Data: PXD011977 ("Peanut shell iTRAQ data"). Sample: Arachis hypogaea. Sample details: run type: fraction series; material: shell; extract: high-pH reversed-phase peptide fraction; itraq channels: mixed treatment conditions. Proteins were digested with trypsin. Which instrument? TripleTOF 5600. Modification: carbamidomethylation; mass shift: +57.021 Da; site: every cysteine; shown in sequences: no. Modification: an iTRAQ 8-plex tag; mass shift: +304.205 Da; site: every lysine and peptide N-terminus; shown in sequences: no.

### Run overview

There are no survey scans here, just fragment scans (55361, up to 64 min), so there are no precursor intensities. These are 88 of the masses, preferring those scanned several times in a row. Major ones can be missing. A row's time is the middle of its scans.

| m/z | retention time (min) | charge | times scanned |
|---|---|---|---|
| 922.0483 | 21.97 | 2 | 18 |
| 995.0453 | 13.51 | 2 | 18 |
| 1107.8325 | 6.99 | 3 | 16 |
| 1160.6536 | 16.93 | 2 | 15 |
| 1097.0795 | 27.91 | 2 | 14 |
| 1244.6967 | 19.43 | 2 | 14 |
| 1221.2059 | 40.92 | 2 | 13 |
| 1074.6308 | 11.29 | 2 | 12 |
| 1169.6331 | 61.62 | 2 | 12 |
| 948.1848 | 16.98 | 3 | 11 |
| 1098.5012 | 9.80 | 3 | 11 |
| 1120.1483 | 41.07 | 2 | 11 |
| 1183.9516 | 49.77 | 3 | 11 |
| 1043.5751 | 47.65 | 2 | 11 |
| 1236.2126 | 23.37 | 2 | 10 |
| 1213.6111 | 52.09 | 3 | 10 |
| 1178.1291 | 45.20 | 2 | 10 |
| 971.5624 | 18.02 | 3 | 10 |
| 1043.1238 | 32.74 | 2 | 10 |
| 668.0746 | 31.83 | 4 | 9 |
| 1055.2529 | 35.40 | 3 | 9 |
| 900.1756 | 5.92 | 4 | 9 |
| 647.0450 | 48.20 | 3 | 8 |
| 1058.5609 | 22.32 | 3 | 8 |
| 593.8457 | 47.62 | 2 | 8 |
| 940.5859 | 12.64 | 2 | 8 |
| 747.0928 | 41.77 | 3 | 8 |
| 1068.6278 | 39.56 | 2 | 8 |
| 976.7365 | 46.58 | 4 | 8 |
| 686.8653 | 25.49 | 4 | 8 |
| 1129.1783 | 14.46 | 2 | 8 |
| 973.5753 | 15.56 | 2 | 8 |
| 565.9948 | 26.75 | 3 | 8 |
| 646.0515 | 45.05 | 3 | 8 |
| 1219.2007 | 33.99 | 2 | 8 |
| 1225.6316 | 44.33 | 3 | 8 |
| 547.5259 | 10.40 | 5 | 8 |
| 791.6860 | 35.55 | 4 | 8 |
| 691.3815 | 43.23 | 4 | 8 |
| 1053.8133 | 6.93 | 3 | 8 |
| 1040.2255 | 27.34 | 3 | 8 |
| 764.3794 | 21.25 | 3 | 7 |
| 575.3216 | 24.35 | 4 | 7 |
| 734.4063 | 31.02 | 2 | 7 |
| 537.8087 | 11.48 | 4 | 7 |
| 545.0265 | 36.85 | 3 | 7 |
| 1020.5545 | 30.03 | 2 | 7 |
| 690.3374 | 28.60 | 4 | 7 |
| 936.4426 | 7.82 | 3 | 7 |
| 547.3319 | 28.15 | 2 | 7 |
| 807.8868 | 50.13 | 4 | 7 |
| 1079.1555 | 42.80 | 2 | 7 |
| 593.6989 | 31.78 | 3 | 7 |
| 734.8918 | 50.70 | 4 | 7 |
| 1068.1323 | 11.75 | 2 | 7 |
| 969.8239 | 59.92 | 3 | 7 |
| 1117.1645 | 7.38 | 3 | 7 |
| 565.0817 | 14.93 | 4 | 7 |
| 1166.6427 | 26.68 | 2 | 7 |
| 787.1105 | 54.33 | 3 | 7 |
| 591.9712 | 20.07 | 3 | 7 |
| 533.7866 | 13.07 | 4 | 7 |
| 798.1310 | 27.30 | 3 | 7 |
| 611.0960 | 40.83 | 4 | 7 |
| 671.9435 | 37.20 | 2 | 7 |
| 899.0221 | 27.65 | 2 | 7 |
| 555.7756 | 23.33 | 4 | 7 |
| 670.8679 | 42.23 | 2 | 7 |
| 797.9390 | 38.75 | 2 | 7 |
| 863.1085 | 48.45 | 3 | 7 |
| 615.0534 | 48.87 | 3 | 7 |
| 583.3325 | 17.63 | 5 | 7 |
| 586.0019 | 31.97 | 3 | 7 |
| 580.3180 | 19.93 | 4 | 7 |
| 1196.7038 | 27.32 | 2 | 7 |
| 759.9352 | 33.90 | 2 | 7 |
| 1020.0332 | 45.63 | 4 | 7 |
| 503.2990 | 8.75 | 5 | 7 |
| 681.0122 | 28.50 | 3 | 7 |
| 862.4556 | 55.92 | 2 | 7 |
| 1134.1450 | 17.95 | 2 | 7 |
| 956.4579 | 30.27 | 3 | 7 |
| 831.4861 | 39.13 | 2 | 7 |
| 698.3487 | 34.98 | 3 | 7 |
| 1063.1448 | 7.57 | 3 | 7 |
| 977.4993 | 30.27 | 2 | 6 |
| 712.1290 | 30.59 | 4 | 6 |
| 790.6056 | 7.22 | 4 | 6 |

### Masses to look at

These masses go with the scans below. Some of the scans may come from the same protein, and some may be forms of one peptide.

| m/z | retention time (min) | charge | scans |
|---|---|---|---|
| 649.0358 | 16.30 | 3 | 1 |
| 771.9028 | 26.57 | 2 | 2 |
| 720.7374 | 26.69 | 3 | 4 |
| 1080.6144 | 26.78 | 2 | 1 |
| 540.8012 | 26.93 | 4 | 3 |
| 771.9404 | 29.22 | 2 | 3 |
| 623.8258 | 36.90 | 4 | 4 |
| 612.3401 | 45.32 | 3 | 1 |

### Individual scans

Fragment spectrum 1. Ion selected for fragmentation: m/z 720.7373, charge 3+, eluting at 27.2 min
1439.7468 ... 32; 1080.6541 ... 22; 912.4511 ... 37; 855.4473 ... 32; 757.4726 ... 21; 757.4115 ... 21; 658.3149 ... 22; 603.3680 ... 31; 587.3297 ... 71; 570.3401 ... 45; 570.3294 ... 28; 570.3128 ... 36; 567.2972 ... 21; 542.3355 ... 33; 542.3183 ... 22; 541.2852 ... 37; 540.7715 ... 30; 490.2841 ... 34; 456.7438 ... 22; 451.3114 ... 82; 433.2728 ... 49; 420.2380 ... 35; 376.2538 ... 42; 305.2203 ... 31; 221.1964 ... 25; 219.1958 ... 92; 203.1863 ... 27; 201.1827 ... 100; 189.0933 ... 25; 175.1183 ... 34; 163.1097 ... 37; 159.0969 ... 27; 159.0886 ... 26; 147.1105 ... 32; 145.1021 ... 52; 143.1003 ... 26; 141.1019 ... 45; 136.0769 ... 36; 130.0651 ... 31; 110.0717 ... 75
Proposed sequence: AGHPMGGPAPIIAVPPAFR
Conf.: confident
Competing matches: nothing close
Explained peaks:
1439.7468 ... 32 ?; 1080.6541 ... 22 y10; 912.4511 ... 37 b7; 855.4473 ... 32 b6; 757.4726 ... 21 ?; 757.4115 ... 21 ?; 658.3149 ... 22 ?; 603.3680 ... 31 ?; 587.3297 ... 71 y5; 570.3401 ... 45 ?; 570.3294 ... 28 b3; 570.3128 ... 36 y5-17; 567.2972 ... 21 ?; 542.3355 ... 33 a3; 542.3183 ... 22 ?; 541.2852 ... 37 ?; 540.7715 ... 30 b9^2; 490.2841 ... 34 y4; 456.7438 ... 22 b7^2; 451.3114 ... 82 ?; 433.2728 ... 49 b2; 420.2380 ... 35 ?; 376.2538 ... 42 b1; 305.2203 ... 31 ?; 221.1964 ... 25 ?; 219.1958 ... 92 ?; 203.1863 ... 27 ?; 201.1827 ... 100 ?; 189.0933 ... 25 ?; 175.1183 ... 34 y1; 163.1097 ... 37 ?; 159.0969 ... 27 ?; 159.0886 ... 26 ?; 147.1105 ... 32 ?; 145.1021 ... 52 ?; 143.1003 ... 26 ?; 141.1019 ... 45 ?; 136.0769 ... 36 ?; 130.0651 ... 31 ?; 110.0717 ... 75 immonium H

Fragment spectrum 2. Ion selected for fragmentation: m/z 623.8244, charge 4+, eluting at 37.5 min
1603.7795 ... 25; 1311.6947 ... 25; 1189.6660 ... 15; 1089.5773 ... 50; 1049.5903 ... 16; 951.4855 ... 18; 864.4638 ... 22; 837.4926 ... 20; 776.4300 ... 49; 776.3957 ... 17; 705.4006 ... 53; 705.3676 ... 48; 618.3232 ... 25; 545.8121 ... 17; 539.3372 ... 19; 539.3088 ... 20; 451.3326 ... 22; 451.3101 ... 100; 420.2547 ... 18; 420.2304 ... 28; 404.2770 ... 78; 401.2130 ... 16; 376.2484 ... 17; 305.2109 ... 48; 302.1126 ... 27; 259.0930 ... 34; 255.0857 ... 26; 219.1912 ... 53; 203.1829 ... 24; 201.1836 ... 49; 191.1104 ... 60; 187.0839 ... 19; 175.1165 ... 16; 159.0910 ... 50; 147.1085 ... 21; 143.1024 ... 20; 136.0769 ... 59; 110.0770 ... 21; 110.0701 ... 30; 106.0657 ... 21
Proposed sequence: VWDALTGDELHSFEHK
Conf.: fairly confident
Competing matches: nothing close
Explained peaks:
1603.7795 ... 25 y11; 1311.6947 ... 25 ?; 1189.6660 ... 15 ?; 1089.5773 ... 50 ?; 1049.5903 ... 16 ?; 951.4855 ... 18 ?; 864.4638 ... 22 y4; 837.4926 ... 20 ?; 776.4300 ... 49 b4; 776.3957 ... 17 ?; 705.4006 ... 53 b3; 705.3676 ... 48 ?; 618.3232 ... 25 ?; 545.8121 ... 17 ?; 539.3372 ... 19 ?; 539.3088 ... 20 ?; 451.3326 ... 22 ?; 451.3101 ... 100 y1; 420.2547 ... 18 ?; 420.2304 ... 28 ?; 404.2770 ... 78 b1; 401.2130 ... 16 ?; 376.2484 ... 17 ?; 305.2109 ... 48 whole tag; 302.1126 ... 27 ?; 259.0930 ... 34 ?; 255.0857 ... 26 ?; 219.1912 ... 53 ?; 203.1829 ... 24 ?; 201.1836 ... 49 ?; 191.1104 ... 60 ?; 187.0839 ... 19 ?; 175.1165 ... 16 ?; 159.0910 ... 50 immonium W; 147.1085 ... 21 ?; 143.1024 ... 20 ?; 136.0769 ... 59 ?; 110.0770 ... 21 ?; 110.0701 ... 30 immonium H; 106.0657 ... 21 ?

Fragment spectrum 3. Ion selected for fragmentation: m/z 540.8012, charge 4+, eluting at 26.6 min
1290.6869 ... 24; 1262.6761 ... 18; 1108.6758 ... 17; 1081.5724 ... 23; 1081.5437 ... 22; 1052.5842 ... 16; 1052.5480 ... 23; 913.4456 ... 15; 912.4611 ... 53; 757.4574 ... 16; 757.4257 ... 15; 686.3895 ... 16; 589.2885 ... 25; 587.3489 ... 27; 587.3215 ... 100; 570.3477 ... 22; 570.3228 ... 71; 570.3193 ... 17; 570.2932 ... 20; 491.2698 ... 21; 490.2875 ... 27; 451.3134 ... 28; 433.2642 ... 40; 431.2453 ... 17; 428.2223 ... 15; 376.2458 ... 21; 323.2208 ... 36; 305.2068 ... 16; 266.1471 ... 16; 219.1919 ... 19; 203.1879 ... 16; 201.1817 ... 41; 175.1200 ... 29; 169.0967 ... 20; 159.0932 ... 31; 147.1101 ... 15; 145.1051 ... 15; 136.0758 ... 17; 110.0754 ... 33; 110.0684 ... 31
The same neutral mass as scan 1, in a different charge state. Shared peaks include scan 1's b1, b2, b3, b7, y1 and y5.
Proposed sequence: AGHPMGGPAPIIAVPPAFR
Conf.: confident
Competing matches: nothing close
Explained peaks:
1290.6869 ... 24 b11; 1262.6761 ... 18 a11; 1108.6758 ... 17 ?; 1081.5724 ... 23 ?; 1081.5437 ... 22 ?; 1052.5842 ... 16 ?; 1052.5480 ... 23 ?; 913.4456 ... 15 ?; 912.4611 ... 53 b7; 757.4574 ... 16 ?; 757.4257 ... 15 y7; 686.3895 ... 16 y6; 589.2885 ... 25 ?; 587.3489 ... 27 ?; 587.3215 ... 100 y5; 570.3477 ... 22 ?; 570.3228 ... 71 b3; 570.3193 ... 17 ?; 570.2932 ... 20 y5-17; 491.2698 ... 21 ?; 490.2875 ... 27 ?; 451.3134 ... 28 ?; 433.2642 ... 40 b2; 431.2453 ... 17 ?; 428.2223 ... 15 b6^2; 376.2458 ... 21 b1; 323.2208 ... 36 ?; 305.2068 ... 16 whole tag; 266.1471 ... 16 int. PAP; 219.1919 ... 19 ?; 203.1879 ... 16 ?; 201.1817 ... 41 ?; 175.1200 ... 29 y1; 169.0967 ... 20 int. PA; 159.0932 ... 31 ?; 147.1101 ... 15 ?; 145.1051 ... 15 ?; 136.0758 ... 17 ?; 110.0754 ... 33 ?; 110.0684 ... 31 immonium H

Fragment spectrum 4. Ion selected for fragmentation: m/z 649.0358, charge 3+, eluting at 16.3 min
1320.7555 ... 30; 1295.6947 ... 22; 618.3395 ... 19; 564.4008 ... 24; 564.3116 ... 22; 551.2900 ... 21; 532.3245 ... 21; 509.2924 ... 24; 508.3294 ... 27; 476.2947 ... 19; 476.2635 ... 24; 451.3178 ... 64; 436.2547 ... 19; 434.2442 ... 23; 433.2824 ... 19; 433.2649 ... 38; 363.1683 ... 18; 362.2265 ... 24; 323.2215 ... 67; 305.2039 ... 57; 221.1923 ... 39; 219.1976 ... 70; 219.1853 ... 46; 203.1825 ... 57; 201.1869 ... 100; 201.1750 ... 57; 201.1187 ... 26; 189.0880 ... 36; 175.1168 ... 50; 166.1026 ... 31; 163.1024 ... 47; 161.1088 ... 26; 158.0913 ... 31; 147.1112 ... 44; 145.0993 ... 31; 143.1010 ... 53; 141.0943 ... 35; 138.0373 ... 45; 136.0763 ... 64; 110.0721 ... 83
Proposed sequence: GFDPTSDISIKR picked at isotope +1
Conf.: tentative
Competing matches: QTTVSRTQEGTK picked at isotope +1 - doubtful
Explained peaks, taking the likeliest candidate:
1320.7555 ... 30 y9; 1295.6947 ... 22 ?; 618.3395 ... 19 ?; 564.4008 ... 24 ?; 564.3116 ... 22 ?; 551.2900 ... 21 ?; 532.3245 ... 21 ?; 509.2924 ... 24 b2; 508.3294 ... 27 ?; 476.2947 ... 19 ?; 476.2635 ... 24 ?; 451.3178 ... 64 ?; 436.2547 ... 19 ?; 434.2442 ... 23 ?; 433.2824 ... 19 ?; 433.2649 ... 38 ?; 363.1683 ... 18 ?; 362.2265 ... 24 ?; 323.2215 ... 67 ?; 305.2039 ... 57 ?; 221.1923 ... 39 ?; 219.1976 ... 70 ?; 219.1853 ... 46 ?; 203.1825 ... 57 ?; 201.1869 ... 100 ?; 201.1750 ... 57 ?; 201.1187 ... 26 ?; 189.0880 ... 36 ?; 175.1168 ... 50 y1; 166.1026 ... 31 ?; 163.1024 ... 47 ?; 161.1088 ... 26 ?; 158.0913 ... 31 y1-17; 147.1112 ... 44 ?; 145.0993 ... 31 ?; 143.1010 ... 53 ?; 141.0943 ... 35 ?; 138.0373 ... 45 ?; 136.0763 ... 64 ?; 110.0721 ... 83 ?

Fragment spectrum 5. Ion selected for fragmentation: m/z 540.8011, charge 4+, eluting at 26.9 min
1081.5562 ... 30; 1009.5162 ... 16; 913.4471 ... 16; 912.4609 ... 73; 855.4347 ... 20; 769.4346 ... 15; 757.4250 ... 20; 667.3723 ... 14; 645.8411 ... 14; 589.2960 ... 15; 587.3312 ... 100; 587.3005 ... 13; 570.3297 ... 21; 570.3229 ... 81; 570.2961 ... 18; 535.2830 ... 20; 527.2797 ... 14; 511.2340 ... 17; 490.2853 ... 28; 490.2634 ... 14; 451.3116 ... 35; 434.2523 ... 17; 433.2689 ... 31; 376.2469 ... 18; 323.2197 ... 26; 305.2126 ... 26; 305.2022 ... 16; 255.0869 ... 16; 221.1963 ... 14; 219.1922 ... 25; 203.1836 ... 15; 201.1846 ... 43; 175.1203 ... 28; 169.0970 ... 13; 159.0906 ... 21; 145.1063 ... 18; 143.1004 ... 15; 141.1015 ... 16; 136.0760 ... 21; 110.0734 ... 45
The same precursor as scan 3 and at about the same time. The peaks in common include scan 3's b1, b2, b3, b7, y1, y5 and y7.
Proposed sequence: AGHPMGGPAPIIAVPPAFR
Conf.: confident
Competing matches: nothing close
Explained peaks:
1081.5562 ... 30 ?; 1009.5162 ... 16 b8; 913.4471 ... 16 ?; 912.4609 ... 73 b7; 855.4347 ... 20 b6; 769.4346 ... 15 ?; 757.4250 ... 20 y7; 667.3723 ... 14 b4; 645.8411 ... 14 b11^2; 589.2960 ... 15 b10^2; 587.3312 ... 100 y5; 587.3005 ... 13 ?; 570.3297 ... 21 b3; 570.3229 ... 81 ?; 570.2961 ... 18 y5-17; 535.2830 ... 20 ?; 527.2797 ... 14 ?; 511.2340 ... 17 int. PMGGPA; 490.2853 ... 28 y4; 490.2634 ... 14 ?; 451.3116 ... 35 ?; 434.2523 ... 17 ?; 433.2689 ... 31 b2; 376.2469 ... 18 b1; 323.2197 ... 26 ?; 305.2126 ... 26 whole tag; 305.2022 ... 16 ?; 255.0869 ... 16 ?; 221.1963 ... 14 ?; 219.1922 ... 25 ?; 203.1836 ... 15 ?; 201.1846 ... 43 ?; 175.1203 ... 28 y1; 169.0970 ... 13 int. PA; 159.0906 ... 21 ?; 145.1063 ... 18 ?; 143.1004 ... 15 ?; 141.1015 ... 16 int. PA-28; 136.0760 ... 21 ?; 110.0734 ... 45 immonium H

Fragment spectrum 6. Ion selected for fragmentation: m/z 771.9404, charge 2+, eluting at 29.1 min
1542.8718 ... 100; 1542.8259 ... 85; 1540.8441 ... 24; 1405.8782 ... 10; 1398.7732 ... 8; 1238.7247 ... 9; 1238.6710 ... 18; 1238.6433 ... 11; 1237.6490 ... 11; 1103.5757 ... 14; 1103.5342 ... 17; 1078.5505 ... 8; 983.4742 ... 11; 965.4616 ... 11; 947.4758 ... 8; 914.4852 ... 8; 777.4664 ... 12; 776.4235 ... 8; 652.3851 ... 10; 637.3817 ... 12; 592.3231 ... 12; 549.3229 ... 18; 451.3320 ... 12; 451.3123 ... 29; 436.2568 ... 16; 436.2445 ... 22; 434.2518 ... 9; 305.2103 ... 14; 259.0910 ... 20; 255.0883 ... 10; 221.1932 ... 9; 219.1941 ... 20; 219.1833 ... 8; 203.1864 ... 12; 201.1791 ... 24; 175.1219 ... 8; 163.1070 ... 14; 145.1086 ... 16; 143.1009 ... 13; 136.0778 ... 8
Proposed sequence: no peptide assigned

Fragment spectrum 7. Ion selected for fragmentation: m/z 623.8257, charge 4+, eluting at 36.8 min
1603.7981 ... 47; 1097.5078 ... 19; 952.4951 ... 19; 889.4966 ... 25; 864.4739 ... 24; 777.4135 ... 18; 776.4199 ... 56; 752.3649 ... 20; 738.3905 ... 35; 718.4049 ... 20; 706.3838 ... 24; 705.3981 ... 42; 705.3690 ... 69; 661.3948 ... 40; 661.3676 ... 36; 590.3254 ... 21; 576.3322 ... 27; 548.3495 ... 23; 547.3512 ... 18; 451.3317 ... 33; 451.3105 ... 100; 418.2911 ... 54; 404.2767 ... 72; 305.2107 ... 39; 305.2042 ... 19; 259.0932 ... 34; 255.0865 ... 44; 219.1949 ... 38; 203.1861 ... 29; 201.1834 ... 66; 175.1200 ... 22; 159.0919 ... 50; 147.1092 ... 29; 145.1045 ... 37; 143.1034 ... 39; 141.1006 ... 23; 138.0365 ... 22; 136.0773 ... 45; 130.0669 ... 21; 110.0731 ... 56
The same precursor as scan 2. The peaks in common include that scan's b1, b3, b4, y1, y4 and y11.
Proposed sequence: VWDALTGDELHSFEHK
Conf.: fairly confident
Competing matches: nothing close
Explained peaks:
1603.7981 ... 47 y11; 1097.5078 ... 19 ?; 952.4951 ... 19 ?; 889.4966 ... 25 b5; 864.4739 ... 24 y4; 777.4135 ... 18 ?; 776.4199 ... 56 b4; 752.3649 ... 20 ?; 738.3905 ... 35 ?; 718.4049 ... 20 ?; 706.3838 ... 24 ?; 705.3981 ... 42 b3; 705.3690 ... 69 ?; 661.3948 ... 40 ?; 661.3676 ... 36 ?; 590.3254 ... 21 ?; 576.3322 ... 27 ?; 548.3495 ... 23 ?; 547.3512 ... 18 ?; 451.3317 ... 33 ?; 451.3105 ... 100 y1; 418.2911 ... 54 ?; 404.2767 ... 72 b1; 305.2107 ... 39 whole tag; 305.2042 ... 19 ?; 259.0932 ... 34 ?; 255.0865 ... 44 ?; 219.1949 ... 38 ?; 203.1861 ... 29 ?; 201.1834 ... 66 ?; 175.1200 ... 22 ?; 159.0919 ... 50 immonium W; 147.1092 ... 29 ?; 145.1045 ... 37 ?; 143.1034 ... 39 ?; 141.1006 ... 23 ?; 138.0365 ... 22 ?; 136.0773 ... 45 ?; 130.0669 ... 21 ?; 110.0731 ... 56 immonium H

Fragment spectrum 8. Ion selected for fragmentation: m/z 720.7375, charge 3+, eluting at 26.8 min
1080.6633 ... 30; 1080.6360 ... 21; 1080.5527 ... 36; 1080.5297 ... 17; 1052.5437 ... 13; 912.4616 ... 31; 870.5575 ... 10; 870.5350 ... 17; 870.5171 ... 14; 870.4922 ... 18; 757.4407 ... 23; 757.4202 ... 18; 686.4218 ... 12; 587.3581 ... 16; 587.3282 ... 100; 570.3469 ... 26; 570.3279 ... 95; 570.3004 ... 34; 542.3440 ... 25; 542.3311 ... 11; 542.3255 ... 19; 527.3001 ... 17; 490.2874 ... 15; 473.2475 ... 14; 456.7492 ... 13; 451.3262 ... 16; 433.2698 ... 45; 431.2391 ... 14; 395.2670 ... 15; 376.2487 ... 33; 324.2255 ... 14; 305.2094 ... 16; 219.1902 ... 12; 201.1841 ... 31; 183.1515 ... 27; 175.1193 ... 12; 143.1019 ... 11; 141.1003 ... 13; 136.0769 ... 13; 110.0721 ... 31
The same precursor as scan 1 and at about the same time. Shared peaks include scan 1's b1, b2, b3, b7, y1, y5 and y10.
Proposed sequence: AGHPMGGPAPIIAVPPAFR
Conf.: confident
Competing matches: nothing close
Explained peaks:
1080.6633 ... 30 y10; 1080.6360 ... 21 ?; 1080.5527 ... 36 b9; 1080.5297 ... 17 ?; 1052.5437 ... 13 ?; 912.4616 ... 31 b7; 870.5575 ... 10 ?; 870.5350 ... 17 ?; 870.5171 ... 14 y8; 870.4922 ... 18 ?; 757.4407 ... 23 y7; 757.4202 ... 18 ?; 686.4218 ... 12 ?; 587.3581 ... 16 ?; 587.3282 ... 100 y5; 570.3469 ... 26 ?; 570.3279 ... 95 b3; 570.3004 ... 34 y5-17; 542.3440 ... 25 ?; 542.3311 ... 11 a3; 542.3255 ... 19 ?; 527.3001 ... 17 ?; 490.2874 ... 15 ?; 473.2475 ... 14 y4-17; 456.7492 ... 13 ?; 451.3262 ... 16 ?; 433.2698 ... 45 b2; 431.2391 ... 14 ?; 395.2670 ... 15 int. APII; 376.2487 ... 33 b1; 324.2255 ... 14 int. PII; 305.2094 ... 16 whole tag; 219.1902 ... 12 ?; 201.1841 ... 31 ?; 183.1515 ... 27 ?; 175.1193 ... 12 y1; 143.1019 ... 11 ?; 141.1003 ... 13 ?; 136.0769 ... 13 ?; 110.0721 ... 31 immonium H

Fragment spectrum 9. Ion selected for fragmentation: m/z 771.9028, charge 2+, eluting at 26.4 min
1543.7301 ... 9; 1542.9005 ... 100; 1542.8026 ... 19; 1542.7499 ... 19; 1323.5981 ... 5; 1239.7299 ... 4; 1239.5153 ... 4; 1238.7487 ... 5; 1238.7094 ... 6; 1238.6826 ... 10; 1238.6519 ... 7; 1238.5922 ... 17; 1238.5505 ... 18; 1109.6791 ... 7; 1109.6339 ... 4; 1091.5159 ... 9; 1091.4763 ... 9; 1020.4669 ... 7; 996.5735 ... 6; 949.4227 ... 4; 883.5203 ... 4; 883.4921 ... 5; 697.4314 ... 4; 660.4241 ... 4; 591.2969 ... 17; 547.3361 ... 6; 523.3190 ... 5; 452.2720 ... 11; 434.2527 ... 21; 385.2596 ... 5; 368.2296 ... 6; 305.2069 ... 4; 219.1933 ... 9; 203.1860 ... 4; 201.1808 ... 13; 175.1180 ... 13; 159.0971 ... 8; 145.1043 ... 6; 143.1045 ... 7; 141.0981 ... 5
Proposed sequence: FAAGGEDMWVR
Conf.: fairly confident
Competing matches: nothing close
Explained peaks:
1543.7301 ... 9 ?; 1542.9005 ... 100 ?; 1542.8026 ... 19 ?; 1542.7499 ... 19 ?; 1323.5981 ... 5 ?; 1239.7299 ... 4 ?; 1239.5153 ... 4 ?; 1238.7487 ... 5 ?; 1238.7094 ... 6 ?; 1238.6826 ... 10 ?; 1238.6519 ... 7 ?; 1238.5922 ... 17 ?; 1238.5505 ... 18 ?; 1109.6791 ... 7 ?; 1109.6339 ... 4 ?; 1091.5159 ... 9 ?; 1091.4763 ... 9 y10; 1020.4669 ... 7 y9; 996.5735 ... 6 ?; 949.4227 ... 4 y8; 883.5203 ... 4 ?; 883.4921 ... 5 ?; 697.4314 ... 4 ?; 660.4241 ... 4 ?; 591.2969 ... 17 y4; 547.3361 ... 6 ?; 523.3190 ... 5 b2; 452.2720 ... 11 ?; 434.2527 ... 21 ?; 385.2596 ... 5 ?; 368.2296 ... 6 ?; 305.2069 ... 4 ?; 219.1933 ... 9 ?; 203.1860 ... 4 ?; 201.1808 ... 13 ?; 175.1180 ... 13 y1; 159.0971 ... 8 ?; 145.1043 ... 6 ?; 143.1045 ... 7 ?; 141.0981 ... 5 ?

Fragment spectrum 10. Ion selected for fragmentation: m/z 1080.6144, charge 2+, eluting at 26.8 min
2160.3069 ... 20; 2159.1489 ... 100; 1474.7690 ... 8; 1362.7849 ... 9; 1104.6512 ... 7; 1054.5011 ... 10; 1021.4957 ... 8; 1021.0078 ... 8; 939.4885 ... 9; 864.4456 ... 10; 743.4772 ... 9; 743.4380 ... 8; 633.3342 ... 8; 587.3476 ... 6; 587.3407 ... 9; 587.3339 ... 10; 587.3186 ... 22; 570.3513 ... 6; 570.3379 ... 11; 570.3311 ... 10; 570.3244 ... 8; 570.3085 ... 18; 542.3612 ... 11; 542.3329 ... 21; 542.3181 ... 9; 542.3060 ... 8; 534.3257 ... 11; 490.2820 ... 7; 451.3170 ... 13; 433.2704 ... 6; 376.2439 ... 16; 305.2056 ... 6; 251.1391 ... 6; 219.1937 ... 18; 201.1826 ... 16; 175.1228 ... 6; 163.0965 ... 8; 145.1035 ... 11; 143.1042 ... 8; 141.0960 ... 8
The same neutral mass as scan 8, in a different charge state and at about the same time. Shared peaks include that scan's b1, b2, b3 and y5.
Proposed sequence: AGHPMGGPAPIIAVPPAFR
Conf.: fairly confident
Competing matches: nothing close
Explained peaks:
2160.3069 ... 20 ?; 2159.1489 ... 100 ?; 1474.7690 ... 8 ?; 1362.7849 ... 9 y14; 1104.6512 ... 7 ?; 1054.5011 ... 10 ?; 1021.4957 ... 8 ?; 1021.0078 ... 8 ?; 939.4885 ... 9 ?; 864.4456 ... 10 ?; 743.4772 ... 9 ?; 743.4380 ... 8 ?; 633.3342 ... 8 ?; 587.3476 ... 6 ?; 587.3407 ... 9 ?; 587.3339 ... 10 y5; 587.3186 ... 22 ?; 570.3513 ... 6 ?; 570.3379 ... 11 ?; 570.3311 ... 10 b3; 570.3244 ... 8 ?; 570.3085 ... 18 y5-17; 542.3612 ... 11 ?; 542.3329 ... 21 a3; 542.3181 ... 9 ?; 542.3060 ... 8 ?; 534.3257 ... 11 ?; 490.2820 ... 7 y4; 451.3170 ... 13 ?; 433.2704 ... 6 b2; 376.2439 ... 16 b1; 305.2056 ... 6 ?; 251.1391 ... 6 ?; 219.1937 ... 18 ?; 201.1826 ... 16 ?; 175.1228 ... 6 ?; 163.0965 ... 8 ?; 145.1035 ... 11 ?; 143.1042 ... 8 ?; 141.0960 ... 8 ?

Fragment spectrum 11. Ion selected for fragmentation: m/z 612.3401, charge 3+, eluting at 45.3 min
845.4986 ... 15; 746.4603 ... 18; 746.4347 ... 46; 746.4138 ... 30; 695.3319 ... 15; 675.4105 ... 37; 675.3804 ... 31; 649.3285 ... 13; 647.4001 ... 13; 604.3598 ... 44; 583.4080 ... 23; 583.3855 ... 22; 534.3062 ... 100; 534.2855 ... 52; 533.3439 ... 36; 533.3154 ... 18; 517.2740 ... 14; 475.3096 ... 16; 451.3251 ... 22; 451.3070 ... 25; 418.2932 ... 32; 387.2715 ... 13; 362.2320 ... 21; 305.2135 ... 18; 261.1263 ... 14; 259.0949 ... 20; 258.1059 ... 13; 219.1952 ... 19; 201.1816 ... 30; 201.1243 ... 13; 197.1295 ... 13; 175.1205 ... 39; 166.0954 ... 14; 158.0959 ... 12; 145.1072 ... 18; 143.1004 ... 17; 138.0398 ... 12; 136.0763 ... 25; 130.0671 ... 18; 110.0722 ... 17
Proposed sequence: IDAAAVEVLDPYVR
Conf.: confident
Competing matches: nothing close
Explained peaks:
845.4986 ... 15 b6; 746.4603 ... 18 ?; 746.4347 ... 46 b5; 746.4138 ... 30 ?; 695.3319 ... 15 ?; 675.4105 ... 37 b4; 675.3804 ... 31 ?; 649.3285 ... 13 y5; 647.4001 ... 13 a4; 604.3598 ... 44 b3; 583.4080 ... 23 ?; 583.3855 ... 22 ?; 534.3062 ... 100 y4; 534.2855 ... 52 ?; 533.3439 ... 36 ?; 533.3154 ... 18 b2; 517.2740 ... 14 y4-17; 475.3096 ... 16 ?; 451.3251 ... 22 ?; 451.3070 ... 25 ?; 418.2932 ... 32 b1; 387.2715 ... 13 ?; 362.2320 ... 21 ?; 305.2135 ... 18 whole tag; 261.1263 ... 14 ?; 259.0949 ... 20 ?; 258.1059 ... 13 int. DAA; 219.1952 ... 19 ?; 201.1816 ... 30 ?; 201.1243 ... 13 ?; 197.1295 ... 13 ?; 175.1205 ... 39 y1; 166.0954 ... 14 ?; 158.0959 ... 12 ?; 145.1072 ... 18 ?; 143.1004 ... 17 ?; 138.0398 ... 12 ?; 136.0763 ... 25 immonium Y; 130.0671 ... 18 ?; 110.0722 ... 17 ?

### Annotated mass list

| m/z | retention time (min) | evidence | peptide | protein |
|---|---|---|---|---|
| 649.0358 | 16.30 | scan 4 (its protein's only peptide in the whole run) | GFDPTSDISIKR picked at isotope +1 (only a guess) | ycf1, if the peptide is right (rests on one peptide) |
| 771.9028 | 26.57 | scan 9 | FAAGGEDMWVR | Serine-threonine kinase receptor-associated protein (A0A444WXJ6) |
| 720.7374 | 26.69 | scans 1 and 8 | AGHPMGGPAPIIAVPPAFR | C2H2-type domain-containing protein (A0A444XZR6) |
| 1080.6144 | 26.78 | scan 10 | AGHPMGGPAPIIAVPPAFR | C2H2-type domain-containing protein (A0A444XZR6) |
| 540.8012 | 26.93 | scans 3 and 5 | AGHPMGGPAPIIAVPPAFR | C2H2-type domain-containing protein (A0A444XZR6) |
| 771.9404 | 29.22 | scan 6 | not assigned | - |
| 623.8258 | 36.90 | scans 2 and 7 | VWDALTGDELHSFEHK | Serine-threonine kinase receptor-associated protein (A0A444WXJ6) |
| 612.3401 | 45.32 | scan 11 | IDAAAVEVLDPYVR | C2H2-type domain-containing protein (A0A444XZR6) |

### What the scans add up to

- Scans 1, 3, 5, 8, 10 and 11: 2 peptides of C2H2-type domain-containing protein (Ahy_B08g090203, A0A444XZR6). These scans cover residues 302-315 and 511-529 of its 556 residues.
- Scans 2, 7 and 9: 2 peptides of Serine-threonine kinase receptor-associated protein (Ahy_A01g000403, A0A444WXJ6). These scans cover residues 87-102 and 243-253 of its 350 residues.